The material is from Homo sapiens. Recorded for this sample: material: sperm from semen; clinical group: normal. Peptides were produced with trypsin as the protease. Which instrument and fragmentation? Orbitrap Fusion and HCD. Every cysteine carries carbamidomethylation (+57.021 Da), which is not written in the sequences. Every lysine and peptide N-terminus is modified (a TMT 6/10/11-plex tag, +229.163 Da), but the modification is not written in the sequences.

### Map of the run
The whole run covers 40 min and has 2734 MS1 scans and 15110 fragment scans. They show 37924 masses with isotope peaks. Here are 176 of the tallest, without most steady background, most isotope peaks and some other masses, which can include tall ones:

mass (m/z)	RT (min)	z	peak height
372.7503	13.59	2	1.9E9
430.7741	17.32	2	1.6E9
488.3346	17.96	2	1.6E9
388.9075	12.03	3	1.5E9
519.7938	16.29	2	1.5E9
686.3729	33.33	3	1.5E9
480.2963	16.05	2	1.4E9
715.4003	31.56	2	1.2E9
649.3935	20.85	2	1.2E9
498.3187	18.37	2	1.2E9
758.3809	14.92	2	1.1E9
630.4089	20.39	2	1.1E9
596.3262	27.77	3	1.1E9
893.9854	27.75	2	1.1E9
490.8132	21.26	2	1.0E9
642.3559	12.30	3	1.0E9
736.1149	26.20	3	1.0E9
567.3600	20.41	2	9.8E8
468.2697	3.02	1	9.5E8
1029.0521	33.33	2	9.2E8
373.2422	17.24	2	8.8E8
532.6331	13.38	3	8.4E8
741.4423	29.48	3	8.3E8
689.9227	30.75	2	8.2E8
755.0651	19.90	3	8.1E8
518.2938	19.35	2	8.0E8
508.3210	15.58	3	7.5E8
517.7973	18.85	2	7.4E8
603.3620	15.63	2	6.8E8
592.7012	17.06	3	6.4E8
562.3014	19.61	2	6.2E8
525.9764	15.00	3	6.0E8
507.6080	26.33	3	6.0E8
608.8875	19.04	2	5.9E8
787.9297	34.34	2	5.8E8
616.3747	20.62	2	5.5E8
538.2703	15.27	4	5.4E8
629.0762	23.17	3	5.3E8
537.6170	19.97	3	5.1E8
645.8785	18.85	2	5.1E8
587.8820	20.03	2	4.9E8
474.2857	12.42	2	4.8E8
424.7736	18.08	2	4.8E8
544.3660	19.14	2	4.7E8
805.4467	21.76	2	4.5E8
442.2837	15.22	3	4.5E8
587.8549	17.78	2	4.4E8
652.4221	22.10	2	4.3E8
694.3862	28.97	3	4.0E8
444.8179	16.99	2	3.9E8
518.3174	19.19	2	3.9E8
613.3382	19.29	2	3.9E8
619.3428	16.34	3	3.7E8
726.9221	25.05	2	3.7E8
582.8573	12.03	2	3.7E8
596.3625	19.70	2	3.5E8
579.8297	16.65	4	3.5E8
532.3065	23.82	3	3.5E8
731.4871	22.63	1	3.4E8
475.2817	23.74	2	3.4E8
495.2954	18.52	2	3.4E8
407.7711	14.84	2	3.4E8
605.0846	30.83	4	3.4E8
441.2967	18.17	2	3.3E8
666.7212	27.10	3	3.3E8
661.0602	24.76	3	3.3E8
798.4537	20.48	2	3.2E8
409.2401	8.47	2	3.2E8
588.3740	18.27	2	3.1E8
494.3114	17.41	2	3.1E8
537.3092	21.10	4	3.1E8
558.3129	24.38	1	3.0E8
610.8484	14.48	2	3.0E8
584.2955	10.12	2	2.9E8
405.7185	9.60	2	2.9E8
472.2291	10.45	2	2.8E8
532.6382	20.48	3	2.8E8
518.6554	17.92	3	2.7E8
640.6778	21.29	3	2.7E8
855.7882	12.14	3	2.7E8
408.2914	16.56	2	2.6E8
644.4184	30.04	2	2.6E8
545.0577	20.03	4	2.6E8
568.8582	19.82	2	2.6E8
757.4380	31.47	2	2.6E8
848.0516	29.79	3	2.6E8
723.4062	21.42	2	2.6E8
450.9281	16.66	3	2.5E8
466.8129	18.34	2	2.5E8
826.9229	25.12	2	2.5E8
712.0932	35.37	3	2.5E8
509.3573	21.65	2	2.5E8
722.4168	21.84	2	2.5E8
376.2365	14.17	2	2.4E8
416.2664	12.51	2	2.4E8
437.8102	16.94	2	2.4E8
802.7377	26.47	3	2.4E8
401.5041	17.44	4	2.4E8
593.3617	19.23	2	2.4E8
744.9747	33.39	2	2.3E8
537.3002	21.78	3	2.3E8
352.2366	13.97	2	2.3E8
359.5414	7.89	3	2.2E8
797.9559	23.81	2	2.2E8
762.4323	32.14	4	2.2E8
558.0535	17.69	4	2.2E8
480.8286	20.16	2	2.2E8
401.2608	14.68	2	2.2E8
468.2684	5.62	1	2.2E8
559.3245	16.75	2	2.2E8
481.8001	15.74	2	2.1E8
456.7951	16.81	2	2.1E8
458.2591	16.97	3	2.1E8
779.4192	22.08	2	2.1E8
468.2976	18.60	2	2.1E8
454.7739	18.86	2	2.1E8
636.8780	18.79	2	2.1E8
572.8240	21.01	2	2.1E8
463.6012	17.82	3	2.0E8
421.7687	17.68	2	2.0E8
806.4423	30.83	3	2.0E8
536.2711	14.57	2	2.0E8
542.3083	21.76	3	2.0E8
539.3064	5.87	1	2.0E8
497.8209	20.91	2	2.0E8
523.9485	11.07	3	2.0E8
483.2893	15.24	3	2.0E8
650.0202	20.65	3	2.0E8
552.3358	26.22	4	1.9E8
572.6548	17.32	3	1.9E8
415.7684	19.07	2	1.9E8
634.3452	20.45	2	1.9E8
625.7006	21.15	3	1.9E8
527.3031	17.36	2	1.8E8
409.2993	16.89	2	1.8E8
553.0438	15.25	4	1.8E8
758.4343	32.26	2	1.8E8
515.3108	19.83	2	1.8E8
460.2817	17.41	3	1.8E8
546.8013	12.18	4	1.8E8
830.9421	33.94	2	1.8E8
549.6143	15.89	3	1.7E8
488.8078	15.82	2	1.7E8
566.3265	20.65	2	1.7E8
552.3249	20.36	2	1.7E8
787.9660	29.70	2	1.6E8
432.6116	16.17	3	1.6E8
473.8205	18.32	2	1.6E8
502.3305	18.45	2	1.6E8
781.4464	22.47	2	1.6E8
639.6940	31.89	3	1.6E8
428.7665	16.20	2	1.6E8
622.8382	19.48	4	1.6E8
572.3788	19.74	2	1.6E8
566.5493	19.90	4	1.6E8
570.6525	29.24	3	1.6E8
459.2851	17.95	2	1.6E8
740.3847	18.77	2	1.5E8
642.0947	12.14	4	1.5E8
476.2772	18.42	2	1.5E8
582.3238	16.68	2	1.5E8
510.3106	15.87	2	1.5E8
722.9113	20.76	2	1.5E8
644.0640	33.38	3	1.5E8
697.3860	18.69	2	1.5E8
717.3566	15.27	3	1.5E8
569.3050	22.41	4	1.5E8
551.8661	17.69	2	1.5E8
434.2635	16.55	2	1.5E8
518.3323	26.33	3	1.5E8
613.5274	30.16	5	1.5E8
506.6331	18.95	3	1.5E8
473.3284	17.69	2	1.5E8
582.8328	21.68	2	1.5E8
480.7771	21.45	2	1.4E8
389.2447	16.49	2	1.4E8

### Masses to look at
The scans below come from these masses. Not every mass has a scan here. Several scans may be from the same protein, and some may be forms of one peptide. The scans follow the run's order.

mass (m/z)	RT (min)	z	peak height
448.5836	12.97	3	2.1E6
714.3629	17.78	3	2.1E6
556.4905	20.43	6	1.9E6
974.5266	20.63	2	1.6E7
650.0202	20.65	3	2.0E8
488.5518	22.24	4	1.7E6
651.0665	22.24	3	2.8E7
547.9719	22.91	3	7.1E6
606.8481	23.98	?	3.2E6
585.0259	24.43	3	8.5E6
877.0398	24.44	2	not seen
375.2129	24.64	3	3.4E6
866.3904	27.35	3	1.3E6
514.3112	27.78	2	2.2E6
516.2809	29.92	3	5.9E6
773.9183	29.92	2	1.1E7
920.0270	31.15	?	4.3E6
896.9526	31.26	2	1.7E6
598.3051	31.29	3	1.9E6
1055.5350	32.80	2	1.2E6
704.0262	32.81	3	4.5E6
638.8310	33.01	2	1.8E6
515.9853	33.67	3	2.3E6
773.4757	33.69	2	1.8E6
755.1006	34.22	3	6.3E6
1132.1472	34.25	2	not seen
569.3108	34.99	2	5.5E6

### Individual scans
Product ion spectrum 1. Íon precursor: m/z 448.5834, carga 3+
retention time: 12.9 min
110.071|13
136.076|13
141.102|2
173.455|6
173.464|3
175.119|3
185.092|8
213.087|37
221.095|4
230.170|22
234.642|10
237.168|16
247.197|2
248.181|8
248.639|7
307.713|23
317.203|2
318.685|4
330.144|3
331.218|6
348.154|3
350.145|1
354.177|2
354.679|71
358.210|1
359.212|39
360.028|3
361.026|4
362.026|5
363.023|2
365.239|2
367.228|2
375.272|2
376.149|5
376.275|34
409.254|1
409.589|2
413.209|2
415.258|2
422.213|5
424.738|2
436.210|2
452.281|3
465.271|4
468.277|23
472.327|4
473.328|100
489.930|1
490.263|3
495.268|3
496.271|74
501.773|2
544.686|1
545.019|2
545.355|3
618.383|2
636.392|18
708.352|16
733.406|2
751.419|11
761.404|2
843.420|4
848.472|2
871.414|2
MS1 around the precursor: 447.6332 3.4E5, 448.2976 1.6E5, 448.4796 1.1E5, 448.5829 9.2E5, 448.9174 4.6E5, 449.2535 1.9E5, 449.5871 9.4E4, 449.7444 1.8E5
Candidate peptides:
* EHPDYPK (prob. 99%)
Interpreted peaks: immonium H at 110.071; immonium Y at 136.076; internal-PD-CO at 185.092; internal-PD at 213.087; cleaved tag at 230.170; y2++ at 237.168; b2++ at 248.639; a1 at 331.218; internal-HPD at 350.145; b4++ at 354.679; b1 at 359.212; internal-PDY at 376.149; y1 at 376.275; y5++ at 424.738; b5++ at 436.210; a2 at 468.277; y2 at 473.328; b2 at 496.271; y3-H2O at 618.383; y3 at 636.392; b4 at 708.352; y4-H2O at 733.406; y4 at 751.419; a5 at 843.420; y5 at 848.472; b5 at 871.414

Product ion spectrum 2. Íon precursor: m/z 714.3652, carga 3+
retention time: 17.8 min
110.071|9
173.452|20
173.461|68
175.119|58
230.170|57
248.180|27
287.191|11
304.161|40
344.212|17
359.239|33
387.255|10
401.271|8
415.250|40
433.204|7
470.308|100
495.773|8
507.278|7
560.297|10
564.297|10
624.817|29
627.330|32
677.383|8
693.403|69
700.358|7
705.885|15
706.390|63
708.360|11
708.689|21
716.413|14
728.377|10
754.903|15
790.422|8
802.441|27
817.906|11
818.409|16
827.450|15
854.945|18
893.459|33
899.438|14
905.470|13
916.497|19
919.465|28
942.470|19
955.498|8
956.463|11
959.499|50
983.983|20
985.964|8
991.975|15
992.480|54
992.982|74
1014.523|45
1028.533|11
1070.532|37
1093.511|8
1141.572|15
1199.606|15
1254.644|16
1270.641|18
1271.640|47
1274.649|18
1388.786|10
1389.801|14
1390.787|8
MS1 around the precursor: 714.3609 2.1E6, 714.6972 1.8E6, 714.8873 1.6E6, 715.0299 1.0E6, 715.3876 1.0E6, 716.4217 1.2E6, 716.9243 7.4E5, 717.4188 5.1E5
Candidate peptides:
* NYGLTDEEKAEEER (prob. 99%)
Interpreted peaks: y1 at 175.119; cleaved tag at 230.170; y2 at 304.161; b1 at 344.212; y3 at 433.204; y6++ at 495.773; b2 at 507.278; y7++ at 560.297; b3 at 564.297; y8++ at 624.817; b4 at 677.383; precursor-H2O+++ at 708.360; precursor-NH3+++ at 708.689; b9++ at 754.903; b10++ at 790.422; y12++ at 817.906; y12++ isotope at 818.409; b11++ at 854.945; b6 at 893.459; y13++ at 899.438; b12++ at 919.465; b13++ at 983.983

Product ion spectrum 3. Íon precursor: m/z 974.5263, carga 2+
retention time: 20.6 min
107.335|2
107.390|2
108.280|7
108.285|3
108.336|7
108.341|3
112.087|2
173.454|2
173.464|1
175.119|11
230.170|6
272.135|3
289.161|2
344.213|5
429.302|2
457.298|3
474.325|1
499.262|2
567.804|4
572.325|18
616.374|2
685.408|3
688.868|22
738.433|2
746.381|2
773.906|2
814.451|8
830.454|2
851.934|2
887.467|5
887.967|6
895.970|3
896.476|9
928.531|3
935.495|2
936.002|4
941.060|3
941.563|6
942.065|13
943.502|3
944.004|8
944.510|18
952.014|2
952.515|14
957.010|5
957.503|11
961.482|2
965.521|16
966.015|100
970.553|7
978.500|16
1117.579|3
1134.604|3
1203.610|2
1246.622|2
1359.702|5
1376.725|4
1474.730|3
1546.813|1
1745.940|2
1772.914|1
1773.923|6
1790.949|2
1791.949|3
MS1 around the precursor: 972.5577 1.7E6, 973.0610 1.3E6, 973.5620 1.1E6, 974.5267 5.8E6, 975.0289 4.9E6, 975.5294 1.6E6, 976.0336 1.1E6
Candidate peptides:
* NLDIERPTYTNLNR (prob. 99%)
Interpreted peaks: immonium R-NH3 at 112.087; y1 at 175.119; cleaved tag at 230.170; y2-NH3 at 272.135; y2 at 289.161; b1 at 344.213; a2 at 429.302; b2 at 457.298; y4-NH3 at 499.262; y9++ at 567.804; b3 at 572.325; b4 at 685.408; y11++ at 688.868; y12++ at 746.381; b11++ at 773.906; b5 at 814.451; b12++ at 830.454; b13++ at 887.467; b13++ isotope at 887.967; y8-NH3 at 961.482; precursor-H2O++ at 965.521; precursor-NH3++ at 966.015; b6 at 970.553; y8 at 978.500; y9-NH3 at 1117.579; y9 at 1134.604; y10-NH3 at 1246.622; y11-NH3 at 1359.702; y11 at 1376.725; y12-NH3 at 1474.730; b11 at 1546.813; a13 at 1745.940; b13 at 1773.923

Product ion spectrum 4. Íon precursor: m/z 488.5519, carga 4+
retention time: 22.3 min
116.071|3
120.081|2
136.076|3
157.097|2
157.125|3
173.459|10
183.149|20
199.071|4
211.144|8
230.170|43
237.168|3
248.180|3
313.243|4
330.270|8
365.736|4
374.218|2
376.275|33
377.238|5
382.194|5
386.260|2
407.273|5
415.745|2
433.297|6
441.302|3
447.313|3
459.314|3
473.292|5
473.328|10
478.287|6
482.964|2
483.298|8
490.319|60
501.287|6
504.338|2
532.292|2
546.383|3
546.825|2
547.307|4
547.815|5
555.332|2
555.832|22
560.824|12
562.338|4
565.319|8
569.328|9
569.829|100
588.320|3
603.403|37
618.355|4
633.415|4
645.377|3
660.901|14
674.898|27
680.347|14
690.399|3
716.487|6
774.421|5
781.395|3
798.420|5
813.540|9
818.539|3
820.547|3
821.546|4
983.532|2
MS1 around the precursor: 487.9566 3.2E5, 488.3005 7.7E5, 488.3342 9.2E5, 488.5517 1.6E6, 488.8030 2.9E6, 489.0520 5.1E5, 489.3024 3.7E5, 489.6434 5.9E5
Candidate peptides:
* FTSDTKPIINK (prob. 99%)
Interpreted peaks: immonium F at 120.081; internal-PI-CO at 183.149; internal-PI at 211.144; cleaved tag at 230.170; y1 at 376.275; b1 at 377.238; y5++ at 407.273; internal-TK-H2O at 441.302; internal-TK at 459.314; y2-NH3 at 473.292; b2 at 478.287; y2 at 490.319; b3-H2O at 547.307; b6-H2O++ at 560.824; b3 at 565.319; b6++ at 569.829; y3 at 603.403; b7++ at 618.355; b8++ at 674.898; b4 at 680.347; y4 at 716.487; b5 at 781.395; y5 at 813.540

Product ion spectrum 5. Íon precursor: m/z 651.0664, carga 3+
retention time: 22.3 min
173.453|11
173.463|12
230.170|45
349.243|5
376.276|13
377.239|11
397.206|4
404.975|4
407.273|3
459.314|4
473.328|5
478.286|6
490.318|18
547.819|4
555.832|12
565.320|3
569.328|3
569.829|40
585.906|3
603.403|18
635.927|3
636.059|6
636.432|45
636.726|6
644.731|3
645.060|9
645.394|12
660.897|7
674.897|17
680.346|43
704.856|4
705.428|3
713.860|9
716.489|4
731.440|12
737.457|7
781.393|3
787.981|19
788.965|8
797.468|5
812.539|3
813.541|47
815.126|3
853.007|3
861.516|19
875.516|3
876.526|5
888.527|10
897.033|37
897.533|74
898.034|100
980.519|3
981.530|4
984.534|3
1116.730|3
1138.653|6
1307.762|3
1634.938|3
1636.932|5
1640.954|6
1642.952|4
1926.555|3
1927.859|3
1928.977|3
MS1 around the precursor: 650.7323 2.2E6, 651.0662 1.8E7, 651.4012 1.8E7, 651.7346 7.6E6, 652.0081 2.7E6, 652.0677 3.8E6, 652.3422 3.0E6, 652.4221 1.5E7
The same neutral mass as scan 4, at another charge and at about the same time. Shared peaks include scan 4's b6++, b8++, y1, y2, y3, y4, y5 and y5++.
Candidate peptides:
* FTSDTKPIINK (prob. 99%)
Interpreted peaks: cleaved tag at 230.170; a1 at 349.243; y1 at 376.276; b1 at 377.239; y5++ at 407.273; internal-TK at 459.314; b2 at 478.286; y2 at 490.318; b3 at 565.320; b6++ at 569.829; y6++ at 585.906; y3 at 603.403; y7++ at 636.432; precursor-H2O+++ at 645.060; precursor-NH3+++ at 645.394; b8++ at 674.897; b4 at 680.346; y4 at 716.489; b9++ at 731.440; y9++ at 737.457; b5 at 781.393; y10++ at 787.981; y5 at 813.541; b6 at 1138.653

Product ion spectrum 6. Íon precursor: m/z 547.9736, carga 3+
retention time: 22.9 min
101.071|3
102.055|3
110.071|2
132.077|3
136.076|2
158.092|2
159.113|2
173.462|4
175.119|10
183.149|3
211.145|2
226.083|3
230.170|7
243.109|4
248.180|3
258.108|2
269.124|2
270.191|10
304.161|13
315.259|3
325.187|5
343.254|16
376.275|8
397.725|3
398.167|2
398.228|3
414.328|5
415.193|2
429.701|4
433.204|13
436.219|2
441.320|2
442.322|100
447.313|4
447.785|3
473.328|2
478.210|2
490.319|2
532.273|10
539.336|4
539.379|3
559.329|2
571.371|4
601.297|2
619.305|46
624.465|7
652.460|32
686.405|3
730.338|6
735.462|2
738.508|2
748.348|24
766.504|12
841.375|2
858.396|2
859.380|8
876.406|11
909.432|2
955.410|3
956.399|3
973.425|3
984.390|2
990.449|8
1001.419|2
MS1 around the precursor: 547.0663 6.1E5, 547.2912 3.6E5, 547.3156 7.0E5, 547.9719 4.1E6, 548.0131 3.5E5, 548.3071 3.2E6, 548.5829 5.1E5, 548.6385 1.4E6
Candidate peptides:
* LVPLNQESVEER (prob. 99%)
Interpreted peaks: immonium Q at 101.071; immonium E at 102.055; y1-NH3 at 158.092; y1 at 175.119; internal-PL-CO at 183.149; internal-PL at 211.145; cleaved tag at 230.170; internal-NQ at 243.109; internal-QE at 258.108; y2 at 304.161; a1 at 315.259; internal-PLN at 325.187; b1 at 343.254; a2 at 414.328; y3-H2O at 415.193; y7-H2O++ at 429.701; y3 at 433.204; b2 at 442.322; y4 at 532.273; b3 at 539.379; y5-H2O at 601.297; y5 at 619.305; a4 at 624.465; b4 at 652.460; y6-H2O at 730.338; a5 at 738.508; y6 at 748.348; b5 at 766.504; y7-H2O at 858.396; y7-NH3 at 859.380; y7 at 876.406; y8-NH3 at 973.425; y8 at 990.449

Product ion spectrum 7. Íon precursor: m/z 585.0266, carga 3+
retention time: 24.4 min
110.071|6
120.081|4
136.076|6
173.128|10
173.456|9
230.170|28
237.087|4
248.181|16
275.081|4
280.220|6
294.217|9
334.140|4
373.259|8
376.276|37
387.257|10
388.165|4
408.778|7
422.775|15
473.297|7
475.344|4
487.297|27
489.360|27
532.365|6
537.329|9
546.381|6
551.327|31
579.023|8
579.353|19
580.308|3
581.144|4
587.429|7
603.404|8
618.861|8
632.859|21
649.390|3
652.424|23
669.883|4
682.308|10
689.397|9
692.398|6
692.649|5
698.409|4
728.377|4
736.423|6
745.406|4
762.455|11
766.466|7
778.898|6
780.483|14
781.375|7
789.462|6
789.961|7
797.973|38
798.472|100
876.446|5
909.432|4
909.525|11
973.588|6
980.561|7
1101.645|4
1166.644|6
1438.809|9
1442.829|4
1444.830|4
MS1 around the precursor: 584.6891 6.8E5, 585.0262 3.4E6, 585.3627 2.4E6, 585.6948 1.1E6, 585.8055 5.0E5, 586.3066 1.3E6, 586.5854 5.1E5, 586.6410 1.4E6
Candidate peptides:
* KWAEQYLK (prob. 99%)
Interpreted peaks: immonium Y at 136.076; cleaved tag at 230.170; b1++ at 294.217; y1 at 376.276; b2++ at 387.257; b3++ at 422.775; b4++ at 487.297; y2 at 489.360; b5++ at 551.327; precursor-H2O+++ at 579.023; precursor-NH3+++ at 579.353; b1 at 587.429; b6++ at 632.859; y3 at 652.424; b7++ at 689.397; y4 at 780.483; y5 at 909.525; b4 at 973.588; y6 at 980.561; b5 at 1101.645; y7 at 1166.644

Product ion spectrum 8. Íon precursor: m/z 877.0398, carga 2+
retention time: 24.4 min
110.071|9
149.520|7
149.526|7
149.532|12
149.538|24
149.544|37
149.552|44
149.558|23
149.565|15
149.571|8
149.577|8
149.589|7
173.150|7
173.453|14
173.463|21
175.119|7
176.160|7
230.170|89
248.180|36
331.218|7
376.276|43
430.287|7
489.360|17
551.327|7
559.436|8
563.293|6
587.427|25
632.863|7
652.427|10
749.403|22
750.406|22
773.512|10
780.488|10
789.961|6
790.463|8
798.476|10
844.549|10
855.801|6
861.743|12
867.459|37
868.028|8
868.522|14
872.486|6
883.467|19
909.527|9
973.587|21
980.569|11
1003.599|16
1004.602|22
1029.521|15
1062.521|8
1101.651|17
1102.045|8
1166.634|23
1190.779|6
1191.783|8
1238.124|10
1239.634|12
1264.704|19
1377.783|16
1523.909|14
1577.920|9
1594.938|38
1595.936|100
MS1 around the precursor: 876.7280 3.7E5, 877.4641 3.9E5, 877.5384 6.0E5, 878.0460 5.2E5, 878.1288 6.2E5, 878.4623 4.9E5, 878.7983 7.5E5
Same neutral mass as scan 7, in a different charge state and at about the same time. Recurring here: that scan's b6++, y1, y2, y3, y4, y5, y6 and y7.
Candidate peptides:
* KWAEQYLK (prob. 90%)
Interpreted peaks: cleaved tag at 230.170; y1 at 376.276; y2 at 489.360; b5++ at 551.327; a1 at 559.436; b1 at 587.427; b6++ at 632.863; y3 at 652.427; b2 at 773.512; y4 at 780.488; b3 at 844.549; precursor-H2O++ at 868.028; precursor-NH3++ at 868.522; y5 at 909.527; b4 at 973.587; y6 at 980.569; b5 at 1101.651; y7 at 1166.634; b6 at 1264.704; b7 at 1377.783

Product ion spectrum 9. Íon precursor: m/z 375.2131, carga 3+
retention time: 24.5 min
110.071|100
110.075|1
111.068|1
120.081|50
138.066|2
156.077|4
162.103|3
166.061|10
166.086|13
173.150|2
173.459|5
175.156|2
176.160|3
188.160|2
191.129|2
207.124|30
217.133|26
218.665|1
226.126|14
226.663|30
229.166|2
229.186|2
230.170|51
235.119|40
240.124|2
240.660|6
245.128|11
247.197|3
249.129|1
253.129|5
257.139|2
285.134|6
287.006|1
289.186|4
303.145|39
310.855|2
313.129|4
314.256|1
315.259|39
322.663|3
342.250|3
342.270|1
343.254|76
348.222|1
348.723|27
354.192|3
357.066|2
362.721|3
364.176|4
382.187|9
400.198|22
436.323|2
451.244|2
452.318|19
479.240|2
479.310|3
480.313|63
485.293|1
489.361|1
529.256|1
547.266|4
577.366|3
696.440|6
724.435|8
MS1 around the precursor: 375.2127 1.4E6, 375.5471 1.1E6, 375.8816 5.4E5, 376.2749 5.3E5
Candidate peptides:
* IHPGM[+15.9949]APR (prob. 75%)
Interpreted peaks: immonium H at 110.071; cleaved tag at 230.170; b2++ at 240.660; b3++ at 289.186; a1 at 315.259; y6++ at 322.663; b1 at 343.254; a2 at 452.318; b2 at 480.313; y5 at 547.266; b3 at 577.366

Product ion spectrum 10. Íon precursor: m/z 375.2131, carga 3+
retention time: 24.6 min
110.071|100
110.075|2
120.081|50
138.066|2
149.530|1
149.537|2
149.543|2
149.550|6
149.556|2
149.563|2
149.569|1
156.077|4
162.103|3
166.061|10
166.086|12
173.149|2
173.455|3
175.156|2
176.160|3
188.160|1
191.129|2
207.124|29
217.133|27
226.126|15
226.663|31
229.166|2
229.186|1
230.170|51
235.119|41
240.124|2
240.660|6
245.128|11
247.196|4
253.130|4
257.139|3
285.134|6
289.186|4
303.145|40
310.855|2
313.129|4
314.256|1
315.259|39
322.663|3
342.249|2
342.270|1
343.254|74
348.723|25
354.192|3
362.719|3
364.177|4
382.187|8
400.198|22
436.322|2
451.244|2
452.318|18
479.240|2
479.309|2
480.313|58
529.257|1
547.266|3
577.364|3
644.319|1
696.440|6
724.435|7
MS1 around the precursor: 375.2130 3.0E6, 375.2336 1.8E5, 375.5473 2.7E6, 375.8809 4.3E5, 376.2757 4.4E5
Candidate peptides:
* IHPGM[+15.9949]APR (prob. 75%)
Interpreted peaks: immonium H at 110.071; cleaved tag at 230.170; b2++ at 240.660; b3++ at 289.186; a1 at 315.259; y6++ at 322.663; b1 at 343.254; a2 at 452.318; b2 at 480.313; y5 at 547.266; b3 at 577.364; y6 at 644.319

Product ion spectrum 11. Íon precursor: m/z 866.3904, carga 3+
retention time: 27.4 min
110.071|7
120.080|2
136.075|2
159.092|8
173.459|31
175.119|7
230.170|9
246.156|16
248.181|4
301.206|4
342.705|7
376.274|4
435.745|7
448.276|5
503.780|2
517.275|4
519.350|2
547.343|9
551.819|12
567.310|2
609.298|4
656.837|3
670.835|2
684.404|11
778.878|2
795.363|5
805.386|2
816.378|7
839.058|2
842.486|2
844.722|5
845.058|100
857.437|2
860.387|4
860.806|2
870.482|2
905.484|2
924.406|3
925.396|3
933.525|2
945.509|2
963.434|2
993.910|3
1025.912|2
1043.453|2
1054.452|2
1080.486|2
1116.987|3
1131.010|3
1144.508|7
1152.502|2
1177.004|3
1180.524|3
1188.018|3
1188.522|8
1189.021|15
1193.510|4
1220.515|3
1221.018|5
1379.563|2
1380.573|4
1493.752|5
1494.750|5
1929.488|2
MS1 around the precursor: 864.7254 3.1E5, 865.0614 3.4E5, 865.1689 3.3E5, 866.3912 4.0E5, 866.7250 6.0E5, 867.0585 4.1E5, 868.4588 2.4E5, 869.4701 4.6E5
Candidate peptides:
* AFVHWYVGEGM[+15.9949]EEGEFSEAR with a sodium ion in place of a proton (+21.982 Da) (unlocalised) (prob. 90%)
Interpreted peaks: immonium H at 110.071; immonium F at 120.080; immonium Y at 136.075; immonium W at 159.092; y1 at 175.119; cleaved tag at 230.170; y2 at 246.156; b1 at 301.206; b4++ at 342.705; b5++ at 435.745; b2 at 448.276; b6++ at 517.275; a3 at 519.350; b3 at 547.343; y5 at 609.298; b4 at 684.404; y7 at 795.363; a5 at 842.486; precursor-CH4SO+++ at 845.058; precursor-H2O+++ at 860.387; b5 at 870.482; y8 at 924.406; y17-CH4SO++ at 993.910; y17++ at 1025.912

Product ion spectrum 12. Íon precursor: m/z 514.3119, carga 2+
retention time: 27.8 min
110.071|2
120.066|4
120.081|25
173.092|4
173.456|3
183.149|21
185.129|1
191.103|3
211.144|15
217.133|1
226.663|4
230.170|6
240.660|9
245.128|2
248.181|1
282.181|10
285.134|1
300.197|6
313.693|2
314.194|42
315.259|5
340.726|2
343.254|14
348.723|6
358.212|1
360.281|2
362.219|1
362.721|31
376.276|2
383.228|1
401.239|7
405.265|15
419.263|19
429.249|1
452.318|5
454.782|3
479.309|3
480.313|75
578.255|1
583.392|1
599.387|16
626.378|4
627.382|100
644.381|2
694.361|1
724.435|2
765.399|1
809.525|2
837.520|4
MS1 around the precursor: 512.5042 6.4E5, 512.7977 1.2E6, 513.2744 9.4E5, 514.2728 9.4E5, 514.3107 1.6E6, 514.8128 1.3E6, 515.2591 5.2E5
Candidate peptides:
* IHFPLAT (prob. 98%)
Interpreted peaks: immonium H at 110.071; y1 at 120.066; immonium F at 120.081; y2-H2O at 173.092; internal-PL-CO at 183.149; internal-LA at 185.129; y2 at 191.103; internal-PL at 211.144; internal-FP-CO at 217.133; cleaved tag at 230.170; internal-FP at 245.128; internal-PLA at 282.181; internal-HF at 285.134; a1 at 315.259; b1 at 343.254; internal-FPL at 358.212; b4++ at 362.721; y4-H2O at 383.228; y4 at 401.239; b5++ at 419.263; internal-FPLA at 429.249; a2 at 452.318; b6++ at 454.782; b2 at 480.313; a3 at 599.387; b3 at 627.382; b4 at 724.435; a5 at 809.525; b5 at 837.520

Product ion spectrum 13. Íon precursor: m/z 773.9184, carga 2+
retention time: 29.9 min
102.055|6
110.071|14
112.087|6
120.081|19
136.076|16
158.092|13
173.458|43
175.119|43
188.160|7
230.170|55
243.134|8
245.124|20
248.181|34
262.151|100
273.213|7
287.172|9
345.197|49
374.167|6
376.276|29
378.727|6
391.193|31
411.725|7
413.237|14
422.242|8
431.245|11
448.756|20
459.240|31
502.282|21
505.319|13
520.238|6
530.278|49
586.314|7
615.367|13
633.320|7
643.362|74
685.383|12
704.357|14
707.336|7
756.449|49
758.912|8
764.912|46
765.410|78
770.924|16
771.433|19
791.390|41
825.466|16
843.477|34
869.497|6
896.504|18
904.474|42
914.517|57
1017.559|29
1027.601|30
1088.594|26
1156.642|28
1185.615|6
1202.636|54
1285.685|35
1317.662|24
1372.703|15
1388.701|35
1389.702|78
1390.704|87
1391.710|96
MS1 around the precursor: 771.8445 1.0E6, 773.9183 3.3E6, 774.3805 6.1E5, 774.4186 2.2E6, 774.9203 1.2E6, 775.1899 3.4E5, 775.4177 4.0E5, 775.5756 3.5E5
Candidate peptides:
* DNALLSAIEESR (prob. 99%)
Interpreted peaks: immonium E at 102.055; immonium R-NH3 at 112.087; y1-NH3 at 158.092; y1 at 175.119; cleaved tag at 230.170; internal-IE at 243.134; y2-NH3 at 245.124; y2 at 262.151; b1 at 345.197; y3-NH3 at 374.167; y3 at 391.193; a2 at 431.245; b2 at 459.240; a3 at 502.282; y4 at 520.238; b3 at 530.278; a4 at 615.367; y5 at 633.320; b4 at 643.362; y6 at 704.357; b5 at 756.449; precursor-H2O++ at 764.912; precursor-NH3++ at 765.410; y7 at 791.390; b6-H2O at 825.466; b6 at 843.477; b7-H2O at 896.504; y8 at 904.474; b7 at 914.517; y9 at 1017.559; b8 at 1027.601; y10 at 1088.594; b9 at 1156.642; y11-NH3 at 1185.615; y11 at 1202.636; b10 at 1285.685

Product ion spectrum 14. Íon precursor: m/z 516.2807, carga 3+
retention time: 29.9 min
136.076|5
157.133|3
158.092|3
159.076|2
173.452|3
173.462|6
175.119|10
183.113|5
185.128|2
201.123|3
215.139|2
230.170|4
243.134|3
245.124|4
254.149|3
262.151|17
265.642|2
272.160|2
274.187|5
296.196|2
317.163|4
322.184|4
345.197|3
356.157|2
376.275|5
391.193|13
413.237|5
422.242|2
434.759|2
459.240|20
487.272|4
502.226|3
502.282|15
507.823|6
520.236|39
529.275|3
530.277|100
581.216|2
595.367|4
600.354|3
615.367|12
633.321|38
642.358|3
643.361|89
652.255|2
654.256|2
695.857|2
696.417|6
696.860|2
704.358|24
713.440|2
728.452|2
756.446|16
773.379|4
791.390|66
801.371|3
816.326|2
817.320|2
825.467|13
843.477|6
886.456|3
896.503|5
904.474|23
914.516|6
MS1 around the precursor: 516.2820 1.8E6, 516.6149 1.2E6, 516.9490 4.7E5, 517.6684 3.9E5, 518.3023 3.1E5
The same neutral mass as scan 13, at another charge and at about the same time. Recurring here: scan 13's y1, y2, y3, y4, y5, y6, y7 and y8.
Candidate peptides:
* DNALLSAIEESR (prob. 99%)
Interpreted peaks: internal-AL-CO at 157.133; y1-NH3 at 158.092; internal-SA at 159.076; y1 at 175.119; internal-LS-H2O at 183.113; internal-AL at 185.128; internal-LS at 201.123; internal-IE-CO at 215.139; cleaved tag at 230.170; internal-IE at 243.134; y2-NH3 at 245.124; internal-LSA-H2O at 254.149; y2 at 262.151; internal-LSA at 272.160; y5++ at 317.163; b1 at 345.197; y3 at 391.193; b2 at 459.240; y4-H2O at 502.226; a3 at 502.282; y4 at 520.236; b3 at 530.277; a4 at 615.367; y5 at 633.321; b4 at 643.361; y6 at 704.358; a5 at 728.452; b5 at 756.446; y7-H2O at 773.379; y7 at 791.390; b6-H2O at 825.467; b6 at 843.477; y8-H2O at 886.456; b7-H2O at 896.503; y8 at 904.474; b7 at 914.516

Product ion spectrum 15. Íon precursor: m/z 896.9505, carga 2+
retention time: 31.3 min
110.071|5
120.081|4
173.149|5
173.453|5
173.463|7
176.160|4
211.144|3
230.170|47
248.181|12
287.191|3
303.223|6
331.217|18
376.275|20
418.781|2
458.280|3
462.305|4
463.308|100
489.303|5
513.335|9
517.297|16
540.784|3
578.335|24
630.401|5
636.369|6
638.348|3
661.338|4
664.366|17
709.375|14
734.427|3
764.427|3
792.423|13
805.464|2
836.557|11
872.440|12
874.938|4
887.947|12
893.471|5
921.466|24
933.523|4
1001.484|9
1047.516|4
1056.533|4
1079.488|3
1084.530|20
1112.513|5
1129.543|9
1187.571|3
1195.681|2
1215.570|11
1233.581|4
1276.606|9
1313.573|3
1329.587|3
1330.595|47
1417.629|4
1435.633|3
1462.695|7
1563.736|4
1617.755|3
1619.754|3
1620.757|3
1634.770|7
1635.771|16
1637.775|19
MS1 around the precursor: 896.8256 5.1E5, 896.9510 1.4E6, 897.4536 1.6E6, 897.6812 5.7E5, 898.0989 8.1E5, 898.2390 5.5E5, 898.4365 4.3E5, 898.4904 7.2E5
Candidate peptides:
* TWFQEYMN[+0.9840]SK (prob. 99%)
Interpreted peaks: immonium F at 120.081; cleaved tag at 230.170; a1 at 303.223; b1 at 331.217; y1 at 376.275; y2 at 463.308; a2 at 489.303; b2 at 517.297; y3 at 578.335; a3 at 636.369; b3 at 664.366; y4 at 709.375; a4 at 764.427; b4 at 792.423; y5 at 872.440; precursor-H2O++ at 887.947; a5 at 893.471; b5 at 921.466; y6 at 1001.484; a6 at 1056.533; b6 at 1084.530; y7-NH3 at 1112.513; y7 at 1129.543; a7 at 1187.571; b7 at 1215.570; y8 at 1276.606; b8-NH3 at 1313.573; b8 at 1330.595; b9 at 1417.629; y9 at 1462.695

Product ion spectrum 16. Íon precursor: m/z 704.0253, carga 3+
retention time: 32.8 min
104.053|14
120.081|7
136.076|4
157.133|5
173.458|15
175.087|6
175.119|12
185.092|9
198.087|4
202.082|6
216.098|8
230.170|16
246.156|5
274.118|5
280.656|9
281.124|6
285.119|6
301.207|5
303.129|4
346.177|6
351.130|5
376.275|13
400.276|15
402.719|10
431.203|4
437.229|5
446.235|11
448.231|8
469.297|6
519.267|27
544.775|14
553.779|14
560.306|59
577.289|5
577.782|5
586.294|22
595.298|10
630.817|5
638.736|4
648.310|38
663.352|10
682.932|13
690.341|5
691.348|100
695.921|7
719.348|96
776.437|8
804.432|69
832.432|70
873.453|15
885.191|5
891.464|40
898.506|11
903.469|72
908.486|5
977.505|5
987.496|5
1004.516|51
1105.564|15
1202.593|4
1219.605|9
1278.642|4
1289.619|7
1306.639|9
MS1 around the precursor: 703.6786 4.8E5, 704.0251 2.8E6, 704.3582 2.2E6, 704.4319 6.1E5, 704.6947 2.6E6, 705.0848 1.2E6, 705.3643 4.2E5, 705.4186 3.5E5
Candidate peptides:
* AVCMLSNTTAIAEAW[+15.9949]AR (prob. 90%)
Interpreted peaks: immonium M at 104.053; y1 at 175.119; internal-NT-H2O at 198.087; internal-SN at 202.082; internal-NT at 216.098; cleaved tag at 230.170; y2 at 246.156; internal-AW[+15.9949] at 274.118; internal-SNT-H2O at 285.119; b1 at 301.207; internal-SNT at 303.129; b2 at 400.276; y3-NH3 at 431.203; y3 at 448.231; y4 at 519.267; y10-NH3++ at 544.775; b3 at 560.306; y5 at 648.310; a4 at 663.352; b4 at 691.348; y6 at 719.348; a5 at 776.437; b5 at 804.432; y7 at 832.432; b6-H2O at 873.453; b6 at 891.464; y8 at 903.469; b7-H2O at 987.496; y9 at 1004.516; y10 at 1105.564; y11 at 1219.605; b10 at 1278.642; y12-NH3 at 1289.619; y12 at 1306.639

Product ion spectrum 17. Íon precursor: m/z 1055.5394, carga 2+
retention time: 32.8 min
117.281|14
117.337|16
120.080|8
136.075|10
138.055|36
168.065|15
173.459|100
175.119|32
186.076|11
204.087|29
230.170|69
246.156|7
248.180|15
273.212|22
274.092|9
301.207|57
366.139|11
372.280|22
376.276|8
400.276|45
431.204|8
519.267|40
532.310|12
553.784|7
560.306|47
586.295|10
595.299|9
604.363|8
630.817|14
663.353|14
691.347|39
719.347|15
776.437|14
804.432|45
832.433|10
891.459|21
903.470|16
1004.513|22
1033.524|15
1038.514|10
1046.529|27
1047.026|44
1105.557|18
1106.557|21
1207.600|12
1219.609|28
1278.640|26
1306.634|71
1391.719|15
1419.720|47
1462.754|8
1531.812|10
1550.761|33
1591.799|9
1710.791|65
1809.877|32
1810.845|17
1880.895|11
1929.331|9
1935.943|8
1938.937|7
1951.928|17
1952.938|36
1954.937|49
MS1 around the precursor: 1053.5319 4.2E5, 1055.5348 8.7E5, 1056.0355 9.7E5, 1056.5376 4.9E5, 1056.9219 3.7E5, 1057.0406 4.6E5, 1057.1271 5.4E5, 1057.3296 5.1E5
Same neutral mass as scan 16, in a different charge state and at about the same time. The peaks in common include scan 16's y4, y6, y7, y8, y9, y10, y11 and y12.
Candidate peptides:
* AVCMLSNTTAIAEAW[+15.9949]AR (prob. 75%)
Interpreted peaks: y1 at 175.119; cleaved tag at 230.170; y2 at 246.156; a1 at 273.212; b1 at 301.207; a2 at 372.280; b2 at 400.276; y3-NH3 at 431.204; y4 at 519.267; a3 at 532.310; b3 at 560.306; a4 at 663.353; b4 at 691.347; y6 at 719.347; a5 at 776.437; b5 at 804.432; y7 at 832.433; b6 at 891.459; y8 at 903.470; y9 at 1004.513; precursor-H2O++ at 1046.529; precursor-NH3++ at 1047.026; y10 at 1105.557; b8 at 1106.557; b9 at 1207.600; y11 at 1219.609; b10 at 1278.640; y12 at 1306.634; b11 at 1391.719; y13 at 1419.720; b12 at 1462.754; y14 at 1550.761; b13 at 1591.799; y15 at 1710.791; y16 at 1809.877; b16 at 1935.943

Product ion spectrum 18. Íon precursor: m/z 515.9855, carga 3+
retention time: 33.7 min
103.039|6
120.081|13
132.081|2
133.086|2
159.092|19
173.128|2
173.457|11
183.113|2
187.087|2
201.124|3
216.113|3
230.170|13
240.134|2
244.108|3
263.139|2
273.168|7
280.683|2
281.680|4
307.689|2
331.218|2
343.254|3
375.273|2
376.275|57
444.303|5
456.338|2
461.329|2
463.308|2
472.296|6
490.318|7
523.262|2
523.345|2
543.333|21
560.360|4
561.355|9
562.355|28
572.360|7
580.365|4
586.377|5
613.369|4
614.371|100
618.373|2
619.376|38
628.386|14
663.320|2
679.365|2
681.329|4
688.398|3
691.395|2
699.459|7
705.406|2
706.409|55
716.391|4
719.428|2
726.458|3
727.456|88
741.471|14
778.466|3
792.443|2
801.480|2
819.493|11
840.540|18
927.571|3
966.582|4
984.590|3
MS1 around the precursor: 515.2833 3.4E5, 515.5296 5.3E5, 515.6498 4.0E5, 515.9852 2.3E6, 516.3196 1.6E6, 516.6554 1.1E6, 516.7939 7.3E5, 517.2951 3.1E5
Candidate peptides:
* LEAAILSGWK (prob. 99%)
Interpreted peaks: immonium W at 159.092; internal-LS-CO at 173.128; internal-LS-H2O at 183.113; internal-LS at 201.124; internal-GW-CO at 216.113; cleaved tag at 230.170; internal-GW at 244.108; y2-NH3++ at 273.168; y2++ at 281.680; b1 at 343.254; y1 at 376.275; a2 at 444.303; b2 at 472.296; b3 at 543.333; y2 at 562.355; a4 at 586.377; b4 at 614.371; y3 at 619.376; y4-H2O at 688.398; a5 at 699.459; y4 at 706.409; b5 at 727.456; y5-H2O at 801.480; y5 at 819.493; b6 at 840.540; b7 at 927.571; b8-H2O at 966.582; b8 at 984.590
Apparently also in the isolation window: TIQFVDWCPTGFK/4 at m/z 515.03, with y2 at 523.345; b3 at 572.360; y3 at 580.365; b4 at 719.428; y5 at 778.466

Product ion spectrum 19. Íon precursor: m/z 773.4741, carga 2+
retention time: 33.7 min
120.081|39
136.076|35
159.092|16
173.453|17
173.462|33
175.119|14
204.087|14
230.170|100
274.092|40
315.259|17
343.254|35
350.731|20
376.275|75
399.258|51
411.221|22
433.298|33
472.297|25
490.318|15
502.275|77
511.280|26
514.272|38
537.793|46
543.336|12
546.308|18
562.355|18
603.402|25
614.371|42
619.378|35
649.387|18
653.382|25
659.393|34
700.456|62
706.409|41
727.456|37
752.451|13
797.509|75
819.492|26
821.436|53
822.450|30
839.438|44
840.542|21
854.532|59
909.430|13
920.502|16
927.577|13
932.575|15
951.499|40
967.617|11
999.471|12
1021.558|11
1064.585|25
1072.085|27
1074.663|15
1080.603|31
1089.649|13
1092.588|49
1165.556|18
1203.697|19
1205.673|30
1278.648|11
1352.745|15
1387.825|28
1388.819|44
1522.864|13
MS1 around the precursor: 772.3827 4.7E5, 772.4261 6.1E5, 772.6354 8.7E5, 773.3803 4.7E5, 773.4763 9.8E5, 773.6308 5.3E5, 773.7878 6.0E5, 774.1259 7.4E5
The same neutral mass as scan 18, in a different charge state and at about the same time. Shared peaks include scan 18's b5, b6, b7, y1, y2, y3, y4 and y5.
Candidate peptides:
* LEAAILSGWK (prob. 99%)
Interpreted peaks: immonium W at 159.092; cleaved tag at 230.170; a1 at 315.259; b1 at 343.254; y1 at 376.275; b2 at 472.297; b3 at 543.336; y2 at 562.355; b4 at 614.371; y3 at 619.378; y4 at 706.409; b5 at 727.456; y5 at 819.492; b6 at 840.542; b7 at 927.577; y6 at 932.575; y8 at 1074.663; y9 at 1203.697

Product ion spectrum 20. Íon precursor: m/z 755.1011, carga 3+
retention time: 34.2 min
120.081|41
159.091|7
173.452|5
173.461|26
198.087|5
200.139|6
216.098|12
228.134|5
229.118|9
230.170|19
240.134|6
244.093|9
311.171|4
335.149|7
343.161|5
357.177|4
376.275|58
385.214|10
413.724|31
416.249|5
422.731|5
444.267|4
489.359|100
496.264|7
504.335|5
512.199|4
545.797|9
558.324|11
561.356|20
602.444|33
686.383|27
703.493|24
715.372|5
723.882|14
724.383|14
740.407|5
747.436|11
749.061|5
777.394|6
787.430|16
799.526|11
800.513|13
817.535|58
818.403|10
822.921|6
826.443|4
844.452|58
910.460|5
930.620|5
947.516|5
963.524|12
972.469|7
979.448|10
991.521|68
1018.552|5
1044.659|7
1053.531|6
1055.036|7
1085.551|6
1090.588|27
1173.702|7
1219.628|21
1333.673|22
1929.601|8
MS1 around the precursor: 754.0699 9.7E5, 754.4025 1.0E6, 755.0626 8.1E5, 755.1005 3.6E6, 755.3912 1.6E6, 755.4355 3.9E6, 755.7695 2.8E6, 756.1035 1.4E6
Candidate peptides:
* WAAQTGFVENINTILK (prob. 99%)
Interpreted peaks: immonium F at 120.081; immonium W at 159.091; internal-NT-H2O at 198.087; internal-NI-CO at 200.139; internal-NT at 216.098; internal-NI at 228.134; internal-VE at 229.118; cleaved tag at 230.170; internal-EN at 244.093; internal-VEN at 343.161; internal-ENI at 357.177; y1 at 376.275; b1 at 416.249; y2 at 489.359; b3 at 558.324; y3 at 602.444; b4 at 686.383; y4 at 703.493; b5 at 787.430; y5-H2O at 799.526; y5-NH3 at 800.513; y5 at 817.535; b6-H2O at 826.443; b6 at 844.452; y6 at 930.620; a7 at 963.524; b7 at 991.521; y7 at 1044.659; b8 at 1090.588; y8 at 1173.702; b9 at 1219.628; b10 at 1333.673

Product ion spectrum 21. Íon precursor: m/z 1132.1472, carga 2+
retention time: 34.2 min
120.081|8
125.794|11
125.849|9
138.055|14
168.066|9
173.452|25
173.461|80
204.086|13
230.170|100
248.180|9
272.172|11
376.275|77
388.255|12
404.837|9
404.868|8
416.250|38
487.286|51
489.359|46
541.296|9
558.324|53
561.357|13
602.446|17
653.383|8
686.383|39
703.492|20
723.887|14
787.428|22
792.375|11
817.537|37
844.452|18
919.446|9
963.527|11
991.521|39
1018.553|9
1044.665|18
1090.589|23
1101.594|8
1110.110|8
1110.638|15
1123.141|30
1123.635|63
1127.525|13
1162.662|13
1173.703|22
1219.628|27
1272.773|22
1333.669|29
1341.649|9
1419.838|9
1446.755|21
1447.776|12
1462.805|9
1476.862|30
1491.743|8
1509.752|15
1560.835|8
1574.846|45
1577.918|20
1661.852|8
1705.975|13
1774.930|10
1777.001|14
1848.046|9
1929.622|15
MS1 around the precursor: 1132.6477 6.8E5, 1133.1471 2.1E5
Same neutral mass as scan 20, at another charge and at about the same time. Shared peaks include that scan's b10, y1, y2, y3, y4, y5, y7 and y8.
Candidate peptides:
* WAAQTGFVENINTILK (prob. 99%)
Interpreted peaks: immonium F at 120.081; cleaved tag at 230.170; y1 at 376.275; a1 at 388.255; b1 at 416.250; b2 at 487.286; y2 at 489.359; b3 at 558.324; y3 at 602.446; b4 at 686.383; y4 at 703.492; b5 at 787.428; y5 at 817.537; b6 at 844.452; a7 at 963.527; b7 at 991.521; y7 at 1044.665; b8 at 1090.589; precursor-H2O++ at 1123.141; precursor-NH3++ at 1123.635; y8 at 1173.703; b9 at 1219.628; y9 at 1272.773; b10 at 1333.669; y10 at 1419.838; b11 at 1446.755; y11 at 1476.862; y12 at 1577.918; b13 at 1661.852; y13 at 1705.975; b14 at 1774.930; y14 at 1777.001; y15 at 1848.046

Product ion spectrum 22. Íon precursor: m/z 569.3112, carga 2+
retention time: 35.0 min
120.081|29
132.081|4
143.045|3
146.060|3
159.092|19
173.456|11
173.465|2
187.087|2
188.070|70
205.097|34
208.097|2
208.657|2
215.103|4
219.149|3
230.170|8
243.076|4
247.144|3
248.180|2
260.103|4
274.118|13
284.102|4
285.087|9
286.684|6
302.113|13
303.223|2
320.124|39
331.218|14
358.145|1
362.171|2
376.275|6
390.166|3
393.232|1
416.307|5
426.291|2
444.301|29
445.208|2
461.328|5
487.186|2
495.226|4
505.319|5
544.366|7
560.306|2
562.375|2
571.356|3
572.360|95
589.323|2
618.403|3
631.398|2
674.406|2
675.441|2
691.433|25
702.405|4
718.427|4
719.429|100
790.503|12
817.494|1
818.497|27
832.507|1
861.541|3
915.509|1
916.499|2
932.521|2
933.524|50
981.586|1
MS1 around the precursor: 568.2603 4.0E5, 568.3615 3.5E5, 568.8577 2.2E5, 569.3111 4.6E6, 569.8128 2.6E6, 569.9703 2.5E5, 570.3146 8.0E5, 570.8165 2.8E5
Candidate peptides:
* TIQFVDW (prob. 99%)
Interpreted peaks: immonium F at 120.081; immonium W at 159.092; y1-H2O at 187.087; y1 at 205.097; internal-VD at 215.103; internal-FV-CO at 219.149; cleaved tag at 230.170; internal-FV at 247.144; y2-H2O at 302.113; a1 at 303.223; y2 at 320.124; b1 at 331.218; internal-FVD at 362.171; a2 at 416.307; b2-H2O at 426.291; b2 at 444.301; a3 at 544.366; precursor-H2O++ at 560.306; b3 at 572.360; a4 at 691.433; b4-NH3 at 702.405; b4 at 719.429; a5 at 790.503; b5 at 818.497; b6-H2O at 915.509; b6-NH3 at 916.499; b6 at 933.524

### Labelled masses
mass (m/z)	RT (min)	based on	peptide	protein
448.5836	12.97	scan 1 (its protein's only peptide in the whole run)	EHPDYPK	TTC21A (rests on one peptide)
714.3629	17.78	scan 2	NYGLTDEEKAEEER	AK7
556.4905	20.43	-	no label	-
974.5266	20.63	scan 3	NLDIERPTYTNLNR	TUBA3C (or a close relative)
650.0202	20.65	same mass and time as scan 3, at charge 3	NLDIERPTYTNLNR	TUBA3C (or a close relative)
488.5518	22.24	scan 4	FTSDTKPIINK	NUP93
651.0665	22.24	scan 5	FTSDTKPIINK	NUP93
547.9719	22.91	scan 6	LVPLNQESVEER	NUP93
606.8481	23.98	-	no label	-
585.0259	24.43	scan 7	KWAEQYLK	ERP29
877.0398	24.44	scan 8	KWAEQYLK	ERP29
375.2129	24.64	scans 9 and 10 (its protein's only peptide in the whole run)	IHPGM[+15.9949]APR (uncertain)	ITPRID1, if the peptide is right (rests on one peptide)
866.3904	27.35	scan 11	AFVHWYVGEGM[+15.9949]EEGEFSEAR, carrying a sodium ion in place of a proton (+21.982 Da) at an undetermined site	TUBA3C (or a close relative)
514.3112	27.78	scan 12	IHFPLAT	TUBA3C (or a close relative)
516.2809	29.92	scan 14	DNALLSAIEESR	NUP93
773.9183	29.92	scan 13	DNALLSAIEESR	NUP93
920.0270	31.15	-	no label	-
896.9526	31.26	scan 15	TWFQEYMN[+0.9840]SK	NUP93
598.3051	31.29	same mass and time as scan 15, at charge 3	TWFQEYMN[+0.9840]SK	NUP93
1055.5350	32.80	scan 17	AVCMLSNTTAIAEAW[+15.9949]AR (uncertain)	TUBA3C (or a close relative), if the peptide is right
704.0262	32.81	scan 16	AVCMLSNTTAIAEAW[+15.9949]AR	TUBA3C (or a close relative)
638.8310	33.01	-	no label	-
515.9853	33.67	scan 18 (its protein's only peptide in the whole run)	LEAAILSGWK	FBXO4 (rests on one peptide)
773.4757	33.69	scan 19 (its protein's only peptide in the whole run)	LEAAILSGWK	FBXO4 (rests on one peptide)
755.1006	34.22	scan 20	WAAQTGFVENINTILK	AK7
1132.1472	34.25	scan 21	WAAQTGFVENINTILK	AK7
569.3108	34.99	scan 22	TIQFVDW	TUBA3C (or a close relative)

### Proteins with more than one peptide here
- Scans 2, 20 and 21: 2 peptides of Adenylate kinase 7 (AK7, Q96M32). These scans cover residues 342-357 and 610-623 of its 723 residues.
- Scans 3, 11, 12, 16 and 22: 5 peptides of Tubulin alpha-3C chain (TUBA3C, P0DPH7). These scans cover residues 216-229, 265-271, 340-346, 374-390 and 403-422 of its 450 residues. Each could also come from a close relative. Scan 17 may belong here too.
- Scans 4, 5, 6, 13, 14 and 15: 4 peptides of Nuclear pore complex protein Nup93 (NUP93, Q8N1F7). These scans cover residues 107-118, 350-359, 601-611 and 719-730 of its 819 residues.